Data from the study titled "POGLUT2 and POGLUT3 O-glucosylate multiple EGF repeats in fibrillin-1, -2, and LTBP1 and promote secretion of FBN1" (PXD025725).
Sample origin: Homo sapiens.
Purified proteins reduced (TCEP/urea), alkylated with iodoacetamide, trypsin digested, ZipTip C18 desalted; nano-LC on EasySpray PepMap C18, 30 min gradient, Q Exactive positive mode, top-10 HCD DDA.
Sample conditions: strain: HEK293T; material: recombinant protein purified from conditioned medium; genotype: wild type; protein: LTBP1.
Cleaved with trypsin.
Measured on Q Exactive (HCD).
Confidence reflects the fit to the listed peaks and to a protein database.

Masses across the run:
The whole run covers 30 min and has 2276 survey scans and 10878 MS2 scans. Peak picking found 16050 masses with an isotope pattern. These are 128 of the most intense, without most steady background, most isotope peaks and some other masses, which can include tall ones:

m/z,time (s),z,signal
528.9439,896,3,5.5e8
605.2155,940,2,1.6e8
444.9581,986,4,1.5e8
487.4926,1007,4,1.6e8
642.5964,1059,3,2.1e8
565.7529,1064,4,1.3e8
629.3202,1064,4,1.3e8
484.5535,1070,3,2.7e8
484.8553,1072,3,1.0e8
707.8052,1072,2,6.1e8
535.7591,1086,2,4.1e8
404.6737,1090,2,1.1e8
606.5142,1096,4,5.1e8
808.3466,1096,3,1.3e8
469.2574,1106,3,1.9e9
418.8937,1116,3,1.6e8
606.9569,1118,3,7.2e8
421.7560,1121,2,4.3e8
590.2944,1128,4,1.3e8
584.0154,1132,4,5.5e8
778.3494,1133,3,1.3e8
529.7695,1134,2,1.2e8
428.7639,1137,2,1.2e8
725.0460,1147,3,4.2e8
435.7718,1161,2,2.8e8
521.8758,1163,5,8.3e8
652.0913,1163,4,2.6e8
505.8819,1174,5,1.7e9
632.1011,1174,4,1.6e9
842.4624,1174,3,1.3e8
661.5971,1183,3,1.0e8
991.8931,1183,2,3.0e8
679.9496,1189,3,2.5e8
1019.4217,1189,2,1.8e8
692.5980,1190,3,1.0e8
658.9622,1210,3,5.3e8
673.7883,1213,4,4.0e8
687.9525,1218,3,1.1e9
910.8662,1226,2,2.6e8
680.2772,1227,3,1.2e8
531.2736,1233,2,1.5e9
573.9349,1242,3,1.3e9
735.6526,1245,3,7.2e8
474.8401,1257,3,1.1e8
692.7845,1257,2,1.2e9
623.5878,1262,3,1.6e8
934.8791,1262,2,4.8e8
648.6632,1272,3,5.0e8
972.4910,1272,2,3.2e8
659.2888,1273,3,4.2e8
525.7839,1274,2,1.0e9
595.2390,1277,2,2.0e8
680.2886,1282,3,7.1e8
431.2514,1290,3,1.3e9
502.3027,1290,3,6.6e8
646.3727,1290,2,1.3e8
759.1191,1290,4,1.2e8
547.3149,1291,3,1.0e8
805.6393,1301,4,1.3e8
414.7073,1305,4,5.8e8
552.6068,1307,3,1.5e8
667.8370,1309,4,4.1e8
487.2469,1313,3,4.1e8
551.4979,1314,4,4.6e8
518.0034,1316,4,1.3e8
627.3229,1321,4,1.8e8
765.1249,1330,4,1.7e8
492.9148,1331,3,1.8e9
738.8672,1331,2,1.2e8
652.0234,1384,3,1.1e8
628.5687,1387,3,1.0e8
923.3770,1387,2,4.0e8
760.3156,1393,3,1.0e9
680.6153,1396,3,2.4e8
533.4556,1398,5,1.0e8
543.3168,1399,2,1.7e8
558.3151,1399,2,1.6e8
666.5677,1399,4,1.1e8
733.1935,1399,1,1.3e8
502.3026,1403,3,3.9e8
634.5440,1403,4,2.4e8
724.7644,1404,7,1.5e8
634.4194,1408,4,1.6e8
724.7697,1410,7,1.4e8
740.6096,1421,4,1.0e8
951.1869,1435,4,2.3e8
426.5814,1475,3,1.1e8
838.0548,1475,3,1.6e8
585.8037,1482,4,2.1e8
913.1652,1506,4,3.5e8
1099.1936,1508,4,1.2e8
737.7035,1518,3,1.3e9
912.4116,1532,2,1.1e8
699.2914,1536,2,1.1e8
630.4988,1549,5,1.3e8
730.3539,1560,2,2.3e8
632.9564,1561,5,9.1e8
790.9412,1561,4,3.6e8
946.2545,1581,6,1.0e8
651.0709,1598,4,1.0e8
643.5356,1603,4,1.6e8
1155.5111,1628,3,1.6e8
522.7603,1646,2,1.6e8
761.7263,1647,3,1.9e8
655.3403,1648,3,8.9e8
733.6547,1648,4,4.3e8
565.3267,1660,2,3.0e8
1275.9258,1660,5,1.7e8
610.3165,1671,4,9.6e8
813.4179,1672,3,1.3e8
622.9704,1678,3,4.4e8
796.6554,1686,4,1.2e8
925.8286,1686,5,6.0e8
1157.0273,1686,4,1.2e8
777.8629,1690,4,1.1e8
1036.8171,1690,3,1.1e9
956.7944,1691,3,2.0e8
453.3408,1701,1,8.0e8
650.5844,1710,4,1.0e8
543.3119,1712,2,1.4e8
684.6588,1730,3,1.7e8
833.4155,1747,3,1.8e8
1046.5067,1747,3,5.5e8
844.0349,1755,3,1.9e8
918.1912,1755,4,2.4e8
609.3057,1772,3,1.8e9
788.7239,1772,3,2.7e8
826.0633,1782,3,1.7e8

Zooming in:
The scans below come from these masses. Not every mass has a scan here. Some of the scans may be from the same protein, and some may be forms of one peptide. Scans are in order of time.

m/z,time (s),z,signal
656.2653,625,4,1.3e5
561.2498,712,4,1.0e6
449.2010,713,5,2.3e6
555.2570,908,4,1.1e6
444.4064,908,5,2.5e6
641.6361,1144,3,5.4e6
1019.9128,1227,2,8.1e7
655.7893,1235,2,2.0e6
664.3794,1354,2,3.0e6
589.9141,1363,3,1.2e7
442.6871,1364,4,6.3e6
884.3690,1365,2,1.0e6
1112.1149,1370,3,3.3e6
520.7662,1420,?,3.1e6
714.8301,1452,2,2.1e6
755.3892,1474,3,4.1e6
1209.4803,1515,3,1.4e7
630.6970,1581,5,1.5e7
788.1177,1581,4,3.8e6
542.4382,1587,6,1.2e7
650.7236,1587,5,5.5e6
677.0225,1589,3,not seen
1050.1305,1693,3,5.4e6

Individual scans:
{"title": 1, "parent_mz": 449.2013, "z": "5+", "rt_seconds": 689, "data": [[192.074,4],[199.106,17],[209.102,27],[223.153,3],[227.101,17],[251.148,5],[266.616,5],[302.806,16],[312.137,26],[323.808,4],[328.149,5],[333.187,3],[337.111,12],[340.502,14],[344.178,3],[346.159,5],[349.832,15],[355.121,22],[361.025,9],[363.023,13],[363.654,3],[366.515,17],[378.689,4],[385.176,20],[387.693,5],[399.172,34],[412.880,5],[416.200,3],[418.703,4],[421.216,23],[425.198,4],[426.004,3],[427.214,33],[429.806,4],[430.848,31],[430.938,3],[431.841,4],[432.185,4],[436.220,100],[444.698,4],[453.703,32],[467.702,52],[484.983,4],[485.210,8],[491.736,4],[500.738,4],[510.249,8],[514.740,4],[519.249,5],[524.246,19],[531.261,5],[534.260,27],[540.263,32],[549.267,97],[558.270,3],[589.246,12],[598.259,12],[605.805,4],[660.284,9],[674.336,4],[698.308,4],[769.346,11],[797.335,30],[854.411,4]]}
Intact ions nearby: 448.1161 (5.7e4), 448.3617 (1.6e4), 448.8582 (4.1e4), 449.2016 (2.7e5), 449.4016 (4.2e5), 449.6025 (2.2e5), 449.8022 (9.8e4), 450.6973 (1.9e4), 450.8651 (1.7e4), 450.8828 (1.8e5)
Assigned peaks: 199.106 is int. PE-CO, 209.102 is b2, 223.153 is int. HL-CO, 227.101 is int. PE, 251.148 is int. HL, 266.616 is b5^2, 312.137 is b9^3, 323.808 is y8^3, 328.149 is b3-H2O, 333.187 is y3, 344.178 is y6-H3PO4^2, 346.159 is b3, 349.832 is b10^3, 385.176 is b4-H2O, 387.693 is y7-H3PO4^2, 399.172 is b8^2, 425.198 is b12^3, 436.220 is y8-H3PO4^2, 467.702 is b9^2, 485.210 is y8^2, 500.738 is y9-H3PO4^2, 524.246 is b10^2, 549.267 is y10-H3PO4^2, 589.246 is y10-H2O^2, 598.259 is y10^2, 605.805 is y11-H3PO4^2, 660.284 is b7, 674.336 is y12-H3PO4^2, 769.346 is a8, 797.335 is b8
Call: AHHGEAGHHLPEPSS[Phospho]RETGR
Probability: 65%
Alternatives: AHHGEAGHHLPEPS[Phospho]SRETGR (25%); AHHGEAGHHLPEPSSRET[Phospho]GR (5%)
Positional isomers that this scan does not fully resolve.

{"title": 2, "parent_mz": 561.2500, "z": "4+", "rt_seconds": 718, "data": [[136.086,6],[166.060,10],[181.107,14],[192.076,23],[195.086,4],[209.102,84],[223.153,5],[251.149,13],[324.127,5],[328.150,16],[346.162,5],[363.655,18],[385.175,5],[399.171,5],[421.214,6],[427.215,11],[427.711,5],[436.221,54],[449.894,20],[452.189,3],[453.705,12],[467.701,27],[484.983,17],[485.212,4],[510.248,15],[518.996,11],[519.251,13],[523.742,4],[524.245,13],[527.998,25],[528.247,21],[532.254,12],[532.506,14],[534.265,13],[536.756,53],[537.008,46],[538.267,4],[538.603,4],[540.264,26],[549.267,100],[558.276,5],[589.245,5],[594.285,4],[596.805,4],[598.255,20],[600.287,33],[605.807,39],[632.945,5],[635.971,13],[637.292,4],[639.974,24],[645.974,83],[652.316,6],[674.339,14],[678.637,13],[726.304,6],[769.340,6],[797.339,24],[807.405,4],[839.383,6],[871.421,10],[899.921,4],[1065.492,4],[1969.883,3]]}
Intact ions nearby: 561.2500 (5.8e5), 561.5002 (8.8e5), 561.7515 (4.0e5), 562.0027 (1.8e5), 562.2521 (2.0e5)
Assigned peaks: 181.107 is a2, 195.086 is int. HG, 209.102 is b2, 223.153 is int. HL-CO, 251.149 is int. HL, 324.127 is int. HGE, 328.150 is b3-H2O, 346.162 is b3, 385.175 is b4-H2O, 399.171 is b8^2, 436.221 is y8-H3PO4^2, 467.701 is b9^2, 485.212 is y8^2, 524.245 is b10^2, 528.247 is y13^3, 536.756 is precursor-H3PO4^4, 537.008 is precursor-H3PO4^4 13C, 549.267 is y10-H3PO4^2, 589.245 is y10-H2O^2, 598.255 is y10^2, 605.807 is y11-H3PO4^2, 632.945 is y17^3, 637.292 is b12^2, 674.339 is y12-H3PO4^2, 678.637 is y18^3, 769.340 is a8, 797.339 is b8, 871.421 is y8-H3PO4, 899.921 is y17-H3PO4^2, 1969.883 is b19-H3PO4
Call: AHHGEAGHHLPEPS[Phospho]SRETGR
Probability: 30%
Alternatives: AHHGEAGHHLPEPSS[Phospho]RETGR (30%); AHHGEAGHHLPEPSSRET[Phospho]GR (25%)
Positional isomers that this scan does not fully resolve.

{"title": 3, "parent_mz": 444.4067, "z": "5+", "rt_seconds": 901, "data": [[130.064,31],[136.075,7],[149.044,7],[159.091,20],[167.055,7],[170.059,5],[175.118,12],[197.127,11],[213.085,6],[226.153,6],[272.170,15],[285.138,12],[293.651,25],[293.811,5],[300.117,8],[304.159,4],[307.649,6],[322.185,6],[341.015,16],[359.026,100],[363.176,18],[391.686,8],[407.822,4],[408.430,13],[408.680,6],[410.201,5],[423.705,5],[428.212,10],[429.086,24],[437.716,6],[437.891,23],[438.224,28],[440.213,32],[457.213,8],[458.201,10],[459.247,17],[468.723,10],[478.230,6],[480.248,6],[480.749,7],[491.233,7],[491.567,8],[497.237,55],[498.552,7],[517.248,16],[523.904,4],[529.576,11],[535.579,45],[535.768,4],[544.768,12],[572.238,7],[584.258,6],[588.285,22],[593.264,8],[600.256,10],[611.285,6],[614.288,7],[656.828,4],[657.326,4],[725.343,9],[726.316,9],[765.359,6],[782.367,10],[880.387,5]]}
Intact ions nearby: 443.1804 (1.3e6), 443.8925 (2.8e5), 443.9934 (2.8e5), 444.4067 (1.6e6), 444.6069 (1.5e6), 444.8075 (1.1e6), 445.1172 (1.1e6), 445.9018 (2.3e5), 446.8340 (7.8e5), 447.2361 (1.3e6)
Assigned peaks: 159.091 is W immonium, 175.118 is y1, 213.085 is int. PD, 226.153 is b2, 293.811 is y7^3, 300.117 is int. PDS, 307.649 is b5^2, 322.185 is y2, 363.176 is y5^2, 391.686 is y6^2, 410.201 is b4-H2O, 428.212 is b4, 440.213 is y7^2, 457.213 is int. GNRE, 459.247 is y3, 468.723 is y8^2, 478.230 is y12^3, 497.237 is y13^3, 517.248 is y9^2, 535.579 is y14^3, 584.258 is b10-H2O^2, 588.285 is y4, 593.264 is b10^2, 614.288 is b5, 725.343 is y5, 782.367 is y6, 880.387 is b16^2
Call: KPDSWDGNREPGPGHEHFR
Probability: 99%

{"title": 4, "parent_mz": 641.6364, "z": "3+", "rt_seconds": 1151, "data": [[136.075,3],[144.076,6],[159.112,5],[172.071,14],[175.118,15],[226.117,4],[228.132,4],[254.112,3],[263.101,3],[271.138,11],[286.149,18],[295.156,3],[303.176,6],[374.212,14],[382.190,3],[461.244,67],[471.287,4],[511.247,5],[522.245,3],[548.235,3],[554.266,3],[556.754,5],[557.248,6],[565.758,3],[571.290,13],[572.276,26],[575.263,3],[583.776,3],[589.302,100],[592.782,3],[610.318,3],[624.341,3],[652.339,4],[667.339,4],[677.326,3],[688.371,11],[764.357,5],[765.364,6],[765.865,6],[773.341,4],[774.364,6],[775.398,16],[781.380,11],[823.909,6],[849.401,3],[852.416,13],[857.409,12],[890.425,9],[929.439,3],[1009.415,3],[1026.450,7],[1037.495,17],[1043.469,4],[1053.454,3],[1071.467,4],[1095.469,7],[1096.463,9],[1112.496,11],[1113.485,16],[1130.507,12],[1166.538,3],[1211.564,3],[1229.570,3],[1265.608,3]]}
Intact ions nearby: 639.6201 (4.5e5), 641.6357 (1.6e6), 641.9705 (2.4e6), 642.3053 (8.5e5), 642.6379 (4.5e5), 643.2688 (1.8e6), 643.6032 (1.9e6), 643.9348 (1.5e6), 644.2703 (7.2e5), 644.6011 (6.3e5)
Assigned peaks: 144.076 is a2, 172.071 is b2, 175.118 is y1, 228.132 is int. VQ, 254.112 is b3-NH3, 263.101 is int. FD, 271.138 is b3, 286.149 is y2-NH3, 295.156 is y5^2, 303.176 is y2, 374.212 is y3, 461.244 is y4, 571.290 is y5-H2O, 572.276 is y5-NH3, 575.263 is y10-NH3^2, 583.776 is y10^2, 589.302 is y5, 688.371 is y6, 775.398 is y7, 890.425 is y8, 1037.495 is y9, 1166.538 is y10, 1265.608 is y11
Call: NGVQAM[Carbamidomethyl]VEFDSVQSAQR
Probability: 65%

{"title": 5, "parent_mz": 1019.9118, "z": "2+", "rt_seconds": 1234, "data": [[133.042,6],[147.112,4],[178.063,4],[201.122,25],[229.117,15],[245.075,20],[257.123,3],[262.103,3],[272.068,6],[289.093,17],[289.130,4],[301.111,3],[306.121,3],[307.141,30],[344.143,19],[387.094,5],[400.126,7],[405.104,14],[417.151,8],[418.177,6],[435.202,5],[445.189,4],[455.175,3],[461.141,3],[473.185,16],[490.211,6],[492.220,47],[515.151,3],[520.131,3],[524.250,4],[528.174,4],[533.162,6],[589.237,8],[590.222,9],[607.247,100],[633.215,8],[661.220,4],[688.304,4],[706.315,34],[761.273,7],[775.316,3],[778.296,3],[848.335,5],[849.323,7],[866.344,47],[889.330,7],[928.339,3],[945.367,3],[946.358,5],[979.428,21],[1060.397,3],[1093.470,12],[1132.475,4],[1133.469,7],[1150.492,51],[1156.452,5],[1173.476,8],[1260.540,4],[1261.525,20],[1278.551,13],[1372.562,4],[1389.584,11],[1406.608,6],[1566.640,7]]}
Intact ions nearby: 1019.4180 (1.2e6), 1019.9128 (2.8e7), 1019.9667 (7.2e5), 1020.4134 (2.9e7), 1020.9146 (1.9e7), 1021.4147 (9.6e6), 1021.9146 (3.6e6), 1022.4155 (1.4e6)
Assigned peaks: none
Call: no reliable match
Several fragments fit a peptide of similar m/z: DIDEC[Carbamidomethyl]QQGNLC[Carbamidomethyl]VNGQC[Carbamidomethyl]K, charge 2, m/z 1019.42; its peaks: 147.112 is y1, 229.117 is b2, 307.141 is y2, 344.143 is b3, 435.202 is y3, 473.185 is b4, 492.220 is y4, 633.215 is b5, 761.273 is b6, 889.330 is b7, 946.358 is b8, 1060.397 is b9

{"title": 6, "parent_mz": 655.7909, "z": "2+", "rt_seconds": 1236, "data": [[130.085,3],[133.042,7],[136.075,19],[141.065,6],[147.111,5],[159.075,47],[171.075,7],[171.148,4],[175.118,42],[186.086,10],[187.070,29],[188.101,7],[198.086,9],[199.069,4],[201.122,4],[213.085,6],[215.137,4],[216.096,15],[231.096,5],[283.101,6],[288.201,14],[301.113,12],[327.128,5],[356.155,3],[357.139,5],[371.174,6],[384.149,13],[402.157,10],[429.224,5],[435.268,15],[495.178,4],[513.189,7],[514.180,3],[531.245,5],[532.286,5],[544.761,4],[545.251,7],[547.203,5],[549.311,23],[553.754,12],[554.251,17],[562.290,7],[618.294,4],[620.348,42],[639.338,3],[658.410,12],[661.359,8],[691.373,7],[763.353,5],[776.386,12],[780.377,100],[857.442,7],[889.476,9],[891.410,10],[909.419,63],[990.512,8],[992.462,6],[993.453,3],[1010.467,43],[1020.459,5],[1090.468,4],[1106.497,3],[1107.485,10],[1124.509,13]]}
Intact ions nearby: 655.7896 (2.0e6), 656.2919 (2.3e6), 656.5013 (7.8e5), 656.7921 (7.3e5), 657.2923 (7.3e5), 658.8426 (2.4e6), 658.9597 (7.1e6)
Assigned peaks: 133.042 is C(cam) immonium, 159.075 is a2, 175.118 is y1, 186.086 is int. AN, 187.070 is b2, 188.101 is int. NT-CO, 198.086 is int. NT-H2O, 213.085 is int. TE-H2O, 216.096 is int. NT, 231.096 is int. TE, 283.101 is b3-H2O, 288.201 is y2, 301.113 is b3, 384.149 is b4-H2O, 402.157 is b4, 435.268 is y3, 513.189 is b5-H2O, 514.180 is b5-NH3, 532.286 is y4-NH3, 549.311 is y4, 553.754 is y9-H2O^2, 620.348 is y5, 763.353 is y6-NH3, 780.377 is y6, 891.410 is y7-H2O, 909.419 is y7, 992.462 is y8-H2O, 1010.467 is y8, 1106.497 is y9-H2O, 1107.485 is y9-NH3, 1124.509 is y9
Call: DANTEC[Carbamidomethyl]ANFIR
Probability: 99%

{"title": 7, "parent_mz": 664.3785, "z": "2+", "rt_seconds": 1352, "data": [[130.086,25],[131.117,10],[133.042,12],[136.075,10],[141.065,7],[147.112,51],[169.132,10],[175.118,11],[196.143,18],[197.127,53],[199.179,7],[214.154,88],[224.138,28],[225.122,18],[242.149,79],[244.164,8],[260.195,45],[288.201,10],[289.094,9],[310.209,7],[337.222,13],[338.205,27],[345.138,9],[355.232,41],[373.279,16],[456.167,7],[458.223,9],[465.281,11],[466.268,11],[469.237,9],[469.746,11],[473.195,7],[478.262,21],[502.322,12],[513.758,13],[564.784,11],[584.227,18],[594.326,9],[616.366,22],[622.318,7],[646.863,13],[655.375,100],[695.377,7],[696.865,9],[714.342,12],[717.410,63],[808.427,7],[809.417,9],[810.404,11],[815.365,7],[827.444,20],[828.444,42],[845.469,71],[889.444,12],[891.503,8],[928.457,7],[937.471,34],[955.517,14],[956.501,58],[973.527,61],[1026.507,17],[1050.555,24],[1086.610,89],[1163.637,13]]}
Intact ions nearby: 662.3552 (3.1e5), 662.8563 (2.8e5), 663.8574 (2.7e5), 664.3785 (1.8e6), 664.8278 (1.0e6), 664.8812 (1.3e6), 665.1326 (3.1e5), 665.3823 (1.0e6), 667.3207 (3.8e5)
Assigned peaks: 130.086 is y1-NH3, 147.112 is y1, 214.154 is a2, 224.138 is b2-H2O, 225.122 is b2-NH3, 242.149 is b2, 260.195 is y2, 337.222 is b3-H2O, 338.205 is b3-NH3, 345.138 is int. TNE, 355.232 is b3, 373.279 is y3, 458.223 is int. TNEI, 465.281 is b4-H2O, 466.268 is b4-NH3, 473.195 is int. QTNE, 478.262 is y8-H2O^2, 502.322 is y4, 594.326 is b5-NH3, 616.366 is y5, 655.375 is precursor-H2O^2, 717.410 is y6, 808.427 is b7-H2O, 809.417 is b7-NH3, 828.444 is y7-NH3, 845.469 is y7, 937.471 is b8-H2O, 955.517 is y8-H2O, 956.501 is y8-NH3, 973.527 is y8, 1050.555 is b9-H2O, 1086.610 is y9, 1163.637 is b10-H2O
Call: QLLQQTNEILK
Probability: 99%

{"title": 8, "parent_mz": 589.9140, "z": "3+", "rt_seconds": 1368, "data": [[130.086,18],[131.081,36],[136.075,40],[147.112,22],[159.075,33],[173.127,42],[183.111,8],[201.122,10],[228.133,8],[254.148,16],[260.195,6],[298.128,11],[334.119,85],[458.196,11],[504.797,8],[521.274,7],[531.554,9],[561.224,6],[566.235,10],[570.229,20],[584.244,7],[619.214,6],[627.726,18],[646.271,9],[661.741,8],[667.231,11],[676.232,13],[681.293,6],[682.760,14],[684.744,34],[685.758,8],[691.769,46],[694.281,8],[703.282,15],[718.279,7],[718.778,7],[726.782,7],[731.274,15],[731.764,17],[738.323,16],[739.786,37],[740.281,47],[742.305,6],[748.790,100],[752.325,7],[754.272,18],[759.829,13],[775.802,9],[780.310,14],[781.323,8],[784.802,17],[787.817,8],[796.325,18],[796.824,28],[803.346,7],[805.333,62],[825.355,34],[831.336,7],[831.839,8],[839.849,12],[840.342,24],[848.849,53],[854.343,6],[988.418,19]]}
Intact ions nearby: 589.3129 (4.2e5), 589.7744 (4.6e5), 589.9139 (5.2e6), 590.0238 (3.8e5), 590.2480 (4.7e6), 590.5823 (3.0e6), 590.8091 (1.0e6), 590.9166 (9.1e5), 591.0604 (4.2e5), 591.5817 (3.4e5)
Assigned peaks: 130.086 is y1-NH3, 131.081 is a2, 136.075 is Y immonium, 147.112 is y1, 159.075 is b2, 173.127 is int. SL-CO, 183.111 is int. SL-H2O, 201.122 is int. SL, 228.133 is int. LN, 254.148 is b3-H2O, 260.195 is y2, 521.274 is y4, 566.235 is y15^3, 667.231 is b7, 682.760 is y12-H2O^2, 691.769 is y12^2, 738.323 is y6, 739.786 is y13-H2O^2, 740.281 is y13-NH3^2, 748.790 is y13^2, 752.325 is a8, 780.310 is b8, 796.325 is y14-H2O^2, 796.824 is y14-NH3^2, 805.333 is y14^2, 825.355 is y7, 839.849 is y15-H2O^2, 840.342 is y15-NH3^2, 848.849 is y15^2, 988.418 is y8
Call: ASLNGADIYSGC[Carbamidomethyl]C[Carbamidomethyl]TLK and a calcium ion in place of two protons (+37.947 Da), position not fixed by the fragments
Probability: 90%

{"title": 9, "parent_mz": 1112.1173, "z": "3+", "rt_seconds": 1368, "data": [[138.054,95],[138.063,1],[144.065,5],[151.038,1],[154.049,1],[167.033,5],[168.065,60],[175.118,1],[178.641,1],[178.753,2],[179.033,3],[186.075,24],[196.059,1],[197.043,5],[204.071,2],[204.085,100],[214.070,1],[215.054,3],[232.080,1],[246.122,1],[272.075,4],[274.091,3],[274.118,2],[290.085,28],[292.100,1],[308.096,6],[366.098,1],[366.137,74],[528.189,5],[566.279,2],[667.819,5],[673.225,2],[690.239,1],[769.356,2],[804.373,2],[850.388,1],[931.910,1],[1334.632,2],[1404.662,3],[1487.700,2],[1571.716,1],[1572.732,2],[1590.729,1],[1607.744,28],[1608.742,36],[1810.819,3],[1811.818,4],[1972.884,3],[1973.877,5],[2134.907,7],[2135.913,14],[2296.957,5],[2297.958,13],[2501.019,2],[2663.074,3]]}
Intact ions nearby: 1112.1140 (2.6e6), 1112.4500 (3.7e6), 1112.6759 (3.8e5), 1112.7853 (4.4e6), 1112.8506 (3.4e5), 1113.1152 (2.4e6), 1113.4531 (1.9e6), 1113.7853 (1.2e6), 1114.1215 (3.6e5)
Assigned peaks: none
Call: no reliable match

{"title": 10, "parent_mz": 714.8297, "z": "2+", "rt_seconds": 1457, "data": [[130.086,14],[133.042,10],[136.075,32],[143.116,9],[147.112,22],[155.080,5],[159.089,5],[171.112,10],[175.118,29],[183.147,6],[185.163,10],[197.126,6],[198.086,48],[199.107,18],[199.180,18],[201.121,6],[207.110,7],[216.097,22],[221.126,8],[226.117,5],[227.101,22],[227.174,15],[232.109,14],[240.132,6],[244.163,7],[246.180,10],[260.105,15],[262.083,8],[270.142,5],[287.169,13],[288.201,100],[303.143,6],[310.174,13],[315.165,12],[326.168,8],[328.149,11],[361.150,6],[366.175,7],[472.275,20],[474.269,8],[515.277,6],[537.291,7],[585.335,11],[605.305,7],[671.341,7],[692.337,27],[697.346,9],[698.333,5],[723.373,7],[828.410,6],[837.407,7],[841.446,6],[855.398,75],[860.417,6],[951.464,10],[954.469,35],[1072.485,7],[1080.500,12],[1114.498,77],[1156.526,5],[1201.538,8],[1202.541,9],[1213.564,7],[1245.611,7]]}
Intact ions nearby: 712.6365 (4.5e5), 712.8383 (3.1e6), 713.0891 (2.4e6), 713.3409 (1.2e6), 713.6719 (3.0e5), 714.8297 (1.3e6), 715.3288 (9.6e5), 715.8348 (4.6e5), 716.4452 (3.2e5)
Assigned peaks: 133.042 is C(cam) immonium, 136.075 is Y immonium, 143.116 is int. AV-CO, 171.112 is int. AV, 175.118 is y1, 198.086 is b3-H2O, 216.097 is b3, 232.109 is int. VC[Carbamidomethyl]-CO, 260.105 is int. VC[Carbamidomethyl], 287.169 is a4, 288.201 is y2, 315.165 is b4, 474.269 is y4, 605.305 is y5, 692.337 is y6, 855.398 is y7, 954.469 is y8, 1114.498 is y9, 1213.564 is y10
Call: GSAVC[Carbamidomethyl]VYSMADIR
Probability: 99%

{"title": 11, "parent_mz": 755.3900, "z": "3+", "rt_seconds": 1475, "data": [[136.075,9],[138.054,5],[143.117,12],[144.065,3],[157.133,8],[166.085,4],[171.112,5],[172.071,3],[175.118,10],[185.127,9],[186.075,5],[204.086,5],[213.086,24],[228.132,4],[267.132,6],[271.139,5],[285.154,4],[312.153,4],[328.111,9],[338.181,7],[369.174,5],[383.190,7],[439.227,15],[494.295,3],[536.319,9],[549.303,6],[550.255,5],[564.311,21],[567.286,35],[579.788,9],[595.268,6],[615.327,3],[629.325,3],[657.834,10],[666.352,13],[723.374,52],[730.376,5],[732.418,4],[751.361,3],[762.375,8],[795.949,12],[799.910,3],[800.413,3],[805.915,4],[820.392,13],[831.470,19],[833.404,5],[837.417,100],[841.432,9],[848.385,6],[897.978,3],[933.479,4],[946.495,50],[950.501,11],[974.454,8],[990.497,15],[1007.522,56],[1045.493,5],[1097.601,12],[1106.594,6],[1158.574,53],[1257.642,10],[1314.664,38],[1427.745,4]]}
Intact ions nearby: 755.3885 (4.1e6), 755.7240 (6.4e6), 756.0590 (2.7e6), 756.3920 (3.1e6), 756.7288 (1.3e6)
Assigned peaks: 136.075 is Y immonium, 143.117 is int. AV-CO, 157.133 is a2, 171.112 is int. AV, 172.071 is int. NG, 175.118 is y1, 185.127 is b2, 213.086 is int. DP, 228.132 is int. IN, 271.139 is int. NGV, 285.154 is int. GIN, 312.153 is int. VDP, 328.111 is int. DPD, 338.181 is y2, 369.174 is int. PDVG, 383.190 is int. PAVD, 439.227 is y3, 536.319 is a5, 550.255 is y4-NH3, 564.311 is b5, 567.286 is y4, 579.788 is b11^2, 595.268 is int. PAVDPD, 629.325 is b12^2, 657.834 is b13^2, 666.352 is y5, 723.374 is y6, 799.910 is b16^2, 800.413 is b16^2 13C, 820.392 is y7-NH3, 831.470 is b8, 837.417 is y7, 933.479 is y8-NH3, 946.495 is b9, 950.501 is y8, 990.497 is y9-NH3, 1007.522 is y9, 1106.594 is y10, 1158.574 is b11, 1257.642 is b12, 1314.664 is b13, 1427.745 is b14
Call: LAIEHPAVDPDVGINGVQTYR
Probability: 99%

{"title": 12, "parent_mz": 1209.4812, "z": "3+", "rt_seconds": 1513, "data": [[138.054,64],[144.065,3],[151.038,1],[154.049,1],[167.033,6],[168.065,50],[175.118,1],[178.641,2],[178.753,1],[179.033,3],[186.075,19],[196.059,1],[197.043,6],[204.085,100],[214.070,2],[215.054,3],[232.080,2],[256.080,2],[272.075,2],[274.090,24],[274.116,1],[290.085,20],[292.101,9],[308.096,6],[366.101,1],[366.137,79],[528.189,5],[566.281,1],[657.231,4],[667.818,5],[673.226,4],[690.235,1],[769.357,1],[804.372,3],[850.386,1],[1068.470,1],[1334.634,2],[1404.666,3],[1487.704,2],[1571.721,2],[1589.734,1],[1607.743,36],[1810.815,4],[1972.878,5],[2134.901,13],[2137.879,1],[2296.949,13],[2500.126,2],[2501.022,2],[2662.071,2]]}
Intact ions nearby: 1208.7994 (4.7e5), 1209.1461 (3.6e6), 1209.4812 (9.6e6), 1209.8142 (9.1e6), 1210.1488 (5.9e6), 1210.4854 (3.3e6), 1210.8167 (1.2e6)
Assigned peaks: none
Call: no confident match

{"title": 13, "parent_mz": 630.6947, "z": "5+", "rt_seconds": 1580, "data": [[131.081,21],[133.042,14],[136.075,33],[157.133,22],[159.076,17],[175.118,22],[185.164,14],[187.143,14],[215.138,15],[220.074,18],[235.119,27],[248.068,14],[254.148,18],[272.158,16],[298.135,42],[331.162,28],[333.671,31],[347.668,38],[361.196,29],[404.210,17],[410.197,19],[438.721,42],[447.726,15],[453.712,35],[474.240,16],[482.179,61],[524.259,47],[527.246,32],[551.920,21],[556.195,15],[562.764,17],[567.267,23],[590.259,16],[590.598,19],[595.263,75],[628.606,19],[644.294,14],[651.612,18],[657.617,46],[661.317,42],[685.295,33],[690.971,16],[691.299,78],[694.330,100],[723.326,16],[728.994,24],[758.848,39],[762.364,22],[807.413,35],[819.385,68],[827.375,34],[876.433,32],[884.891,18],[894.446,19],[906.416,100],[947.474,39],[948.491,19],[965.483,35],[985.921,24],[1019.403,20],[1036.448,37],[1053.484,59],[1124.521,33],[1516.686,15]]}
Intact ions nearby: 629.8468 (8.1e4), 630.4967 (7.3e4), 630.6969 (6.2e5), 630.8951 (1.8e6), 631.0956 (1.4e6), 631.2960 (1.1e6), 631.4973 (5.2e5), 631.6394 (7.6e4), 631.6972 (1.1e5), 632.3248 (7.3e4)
Assigned peaks: 131.081 is int. SA-CO, 133.042 is a1, 136.075 is Y immonium, 159.076 is int. SA, 175.118 is y1, 187.143 is int. LT-CO, 215.138 is int. LT, 220.074 is a2, 235.119 is int. PH, 248.068 is b2, 254.148 is int. LSA-H2O, 272.158 is int. LSA, 298.135 is b5^2, 331.162 is y4^2, 347.668 is b6^2, 361.196 is y2, 404.210 is b7^2, 410.197 is y6^2, 438.721 is b8-H2O^2, 447.726 is b8^2, 453.712 is y7^2, 474.240 is b9-H2O^2, 482.179 is b4, 524.259 is y3, 527.246 is y8^2, 551.920 is y14^3, 562.764 is y9^2, 567.267 is a5, 590.259 is y15^3, 590.598 is y15^3 13C, 595.263 is b5, 628.606 is y16^3, 644.294 is y10^2, 657.617 is y17^3, 661.317 is y4, 691.299 is y18^3, 694.330 is b6, 728.994 is y19^3, 758.848 is y13^2, 762.364 is y5, 807.413 is b7, 819.385 is y6, 827.375 is y14^2, 876.433 is b8-H2O, 884.891 is y15^2, 894.446 is b8, 906.416 is y7, 947.474 is b9-H2O, 965.483 is b9, 985.921 is y17^2, 1036.448 is y18^2, 1053.484 is y8, 1124.521 is y9, 1516.686 is y13
Call: C[Carbamidomethyl]SPHLVLSALTSDN[Deamidated]HGATYAFSGTHYWR
Probability: 98%

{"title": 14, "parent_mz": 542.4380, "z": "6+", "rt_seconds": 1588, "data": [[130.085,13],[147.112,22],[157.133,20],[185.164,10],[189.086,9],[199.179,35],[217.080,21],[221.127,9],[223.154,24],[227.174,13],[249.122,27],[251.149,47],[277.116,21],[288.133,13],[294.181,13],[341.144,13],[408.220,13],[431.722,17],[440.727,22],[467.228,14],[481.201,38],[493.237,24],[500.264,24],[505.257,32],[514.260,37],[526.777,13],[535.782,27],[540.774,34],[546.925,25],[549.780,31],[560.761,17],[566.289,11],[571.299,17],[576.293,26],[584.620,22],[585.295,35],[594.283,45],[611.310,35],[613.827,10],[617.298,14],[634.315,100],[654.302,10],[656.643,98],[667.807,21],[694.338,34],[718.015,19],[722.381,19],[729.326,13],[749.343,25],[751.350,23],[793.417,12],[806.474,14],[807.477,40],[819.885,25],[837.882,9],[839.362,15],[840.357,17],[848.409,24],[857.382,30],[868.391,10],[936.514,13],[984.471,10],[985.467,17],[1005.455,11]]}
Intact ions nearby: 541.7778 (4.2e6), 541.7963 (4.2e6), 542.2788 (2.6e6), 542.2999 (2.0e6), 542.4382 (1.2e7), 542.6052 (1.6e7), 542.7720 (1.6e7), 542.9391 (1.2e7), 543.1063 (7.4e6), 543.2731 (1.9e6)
Assigned peaks: 130.085 is y1-NH3, 147.112 is y1, 189.086 is int. SE-CO, 217.080 is int. SE, 221.127 is int. TF-CO, 223.154 is a2, 249.122 is int. TF, 251.149 is b2, 294.181 is y2, 341.144 is int. PEN, 408.220 is y3, 431.722 is b8-H2O^2, 440.727 is b8^2, 481.201 is b4, 493.237 is y8^2, 505.257 is b9-H2O^2, 514.260 is b9^2, 540.774 is b10-H2O^2, 546.925 is y13^3, 549.780 is b10^2, 566.289 is a5, 576.293 is b11-H2O^2, 584.620 is y14^3, 585.295 is b11^2, 594.283 is b5, 613.827 is y10^2, 634.315 is y5, 656.643 is y16^3, 694.338 is y17^3, 718.015 is b19^3, 722.381 is b6, 749.343 is y6, 751.350 is y12^2, 819.885 is y13^2, 848.409 is y7, 984.471 is y16^2, 985.467 is y8
Call: HLDDLKGTFAALSELHC[Carbamidomethyl]DKLHVDPENFK
Probability: 99%

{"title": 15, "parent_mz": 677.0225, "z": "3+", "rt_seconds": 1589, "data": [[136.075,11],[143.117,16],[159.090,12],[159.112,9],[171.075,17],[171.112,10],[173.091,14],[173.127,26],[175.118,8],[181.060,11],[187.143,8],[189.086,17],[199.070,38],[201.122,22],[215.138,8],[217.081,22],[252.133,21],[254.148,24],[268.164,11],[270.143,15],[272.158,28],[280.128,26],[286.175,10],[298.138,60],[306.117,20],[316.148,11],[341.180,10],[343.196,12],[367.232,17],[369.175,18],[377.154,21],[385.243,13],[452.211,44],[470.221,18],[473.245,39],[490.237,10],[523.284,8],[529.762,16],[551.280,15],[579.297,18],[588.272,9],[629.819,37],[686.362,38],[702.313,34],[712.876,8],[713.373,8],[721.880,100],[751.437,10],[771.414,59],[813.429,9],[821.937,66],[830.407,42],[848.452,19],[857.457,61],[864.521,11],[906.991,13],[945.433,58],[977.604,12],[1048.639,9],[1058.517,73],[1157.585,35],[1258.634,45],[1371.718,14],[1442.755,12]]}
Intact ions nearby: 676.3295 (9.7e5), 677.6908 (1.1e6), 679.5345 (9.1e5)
Assigned peaks: 143.117 is int. VA-CO, 171.112 is int. VA, 173.091 is int. AT, 173.127 is int. TV-CO, 175.118 is y1, 187.143 is int. LT-CO, 189.086 is a2, 199.070 is b2-H2O, 201.122 is int. TV, 215.138 is int. LT, 217.081 is b2, 254.148 is int. VAT-H2O, 268.164 is int. ALT-H2O, 272.158 is int. VAT, 286.175 is int. ALT, 298.138 is b3-H2O, 316.148 is b3, 343.196 is int. ATVA, 369.175 is b4-H2O, 385.243 is int. TVAL, 470.221 is b5-H2O, 473.245 is y4, 529.762 is y9^2, 579.297 is y10^2, 588.272 is y5, 629.819 is y11^2, 686.362 is y12^2, 702.313 is y6, 712.876 is b14-NH3^2, 713.373 is y13-NH3^2, 721.880 is y13^2, 771.414 is b8, 813.429 is y15-NH3^2, 821.937 is y15^2, 830.407 is y7, 848.452 is y16-H2O^2, 857.457 is y16^2, 906.991 is y17^2, 945.433 is y8, 1058.517 is y9, 1157.585 is y10, 1258.634 is y11, 1371.718 is y12, 1442.755 is y13
Call: ESVATVALTVLDKNDNSPR
Probability: 99%

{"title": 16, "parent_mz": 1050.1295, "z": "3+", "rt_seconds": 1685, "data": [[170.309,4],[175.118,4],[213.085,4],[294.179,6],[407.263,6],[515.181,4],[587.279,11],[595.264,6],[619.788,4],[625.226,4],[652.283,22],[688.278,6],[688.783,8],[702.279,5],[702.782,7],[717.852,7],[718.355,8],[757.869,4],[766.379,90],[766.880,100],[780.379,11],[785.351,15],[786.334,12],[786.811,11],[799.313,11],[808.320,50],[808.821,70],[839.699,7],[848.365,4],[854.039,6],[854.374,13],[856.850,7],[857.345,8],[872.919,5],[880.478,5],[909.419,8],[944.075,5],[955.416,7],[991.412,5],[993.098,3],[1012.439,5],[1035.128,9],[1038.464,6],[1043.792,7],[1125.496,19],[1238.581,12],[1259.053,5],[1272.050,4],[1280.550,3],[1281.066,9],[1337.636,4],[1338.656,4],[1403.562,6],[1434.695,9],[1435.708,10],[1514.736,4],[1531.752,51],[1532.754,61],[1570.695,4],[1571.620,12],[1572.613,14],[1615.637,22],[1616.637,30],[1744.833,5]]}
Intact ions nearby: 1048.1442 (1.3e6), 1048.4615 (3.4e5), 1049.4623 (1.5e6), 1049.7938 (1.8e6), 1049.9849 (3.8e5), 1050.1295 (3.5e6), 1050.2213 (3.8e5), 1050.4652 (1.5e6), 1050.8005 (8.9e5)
Assigned peaks: none
Call: no confident match

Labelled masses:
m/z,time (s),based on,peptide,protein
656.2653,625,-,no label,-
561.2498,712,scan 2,AHHGEAGHHLPEPS[Phospho]SRETGR (site uncertain),STC2
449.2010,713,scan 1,AHHGEAGHHLPEPSS[Phospho]RETGR (site uncertain),STC2
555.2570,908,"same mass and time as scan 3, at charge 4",KPDSWDGNREPGPGHEHFR,WDR33
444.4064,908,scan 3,KPDSWDGNREPGPGHEHFR,WDR33
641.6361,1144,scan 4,NGVQAM[Carbamidomethyl]VEFDSVQSAQR (uncertain),"HNRNPL, if the peptide is right"
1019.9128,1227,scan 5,no label,-
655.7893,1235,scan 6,DANTEC[Carbamidomethyl]ANFIR,SEMA3D
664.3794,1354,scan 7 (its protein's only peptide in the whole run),QLLQQTNEILK,ANGPT1 (rests on one peptide)
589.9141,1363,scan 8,"ASLNGADIYSGC[Carbamidomethyl]C[Carbamidomethyl]TLK and a calcium ion in place of two protons (+37.947 Da), position not fixed by the fragments",HNRNPL
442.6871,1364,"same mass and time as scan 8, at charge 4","ASLNGADIYSGC[Carbamidomethyl]C[Carbamidomethyl]TLK and a calcium ion in place of two protons (+37.947 Da), position not fixed by the fragments",HNRNPL
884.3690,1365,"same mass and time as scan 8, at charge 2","ASLNGADIYSGC[Carbamidomethyl]C[Carbamidomethyl]TLK and a calcium ion in place of two protons (+37.947 Da), position not fixed by the fragments",HNRNPL
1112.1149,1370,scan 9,no label,-
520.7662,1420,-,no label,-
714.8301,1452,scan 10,GSAVC[Carbamidomethyl]VYSMADIR,SEMA3D (or a close relative)
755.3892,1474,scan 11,LAIEHPAVDPDVGINGVQTYR,PCDH20
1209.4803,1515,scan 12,no label,-
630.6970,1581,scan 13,C[Carbamidomethyl]SPHLVLSALTSDN[Deamidated]HGATYAFSGTHYWR,HPX
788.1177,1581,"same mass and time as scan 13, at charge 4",C[Carbamidomethyl]SPHLVLSALTSDN[Deamidated]HGATYAFSGTHYWR,HPX
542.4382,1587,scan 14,HLDDLKGTFAALSELHC[Carbamidomethyl]DKLHVDPENFK,"HBB of Bos taurus (or a close relative), a contaminant"
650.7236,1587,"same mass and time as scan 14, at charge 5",HLDDLKGTFAALSELHC[Carbamidomethyl]DKLHVDPENFK,"HBB of Bos taurus (or a close relative), a contaminant"
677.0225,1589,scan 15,ESVATVALTVLDKNDNSPR,PCDH20
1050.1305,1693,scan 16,no label,-

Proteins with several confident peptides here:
- Scans 6 and 10: 2 peptides of Semaphorin-3D (SEMA3D, O95025). These scans cover residues 123-133 and 354-366 of its 777 residues. 1 of the peptides could also come from a close relative.
- Scans 11 and 15: 2 peptides of Protocadherin-20 (PCDH20, Q8N6Y1). These scans cover residues 228-248 and 620-638 of its 951 residues.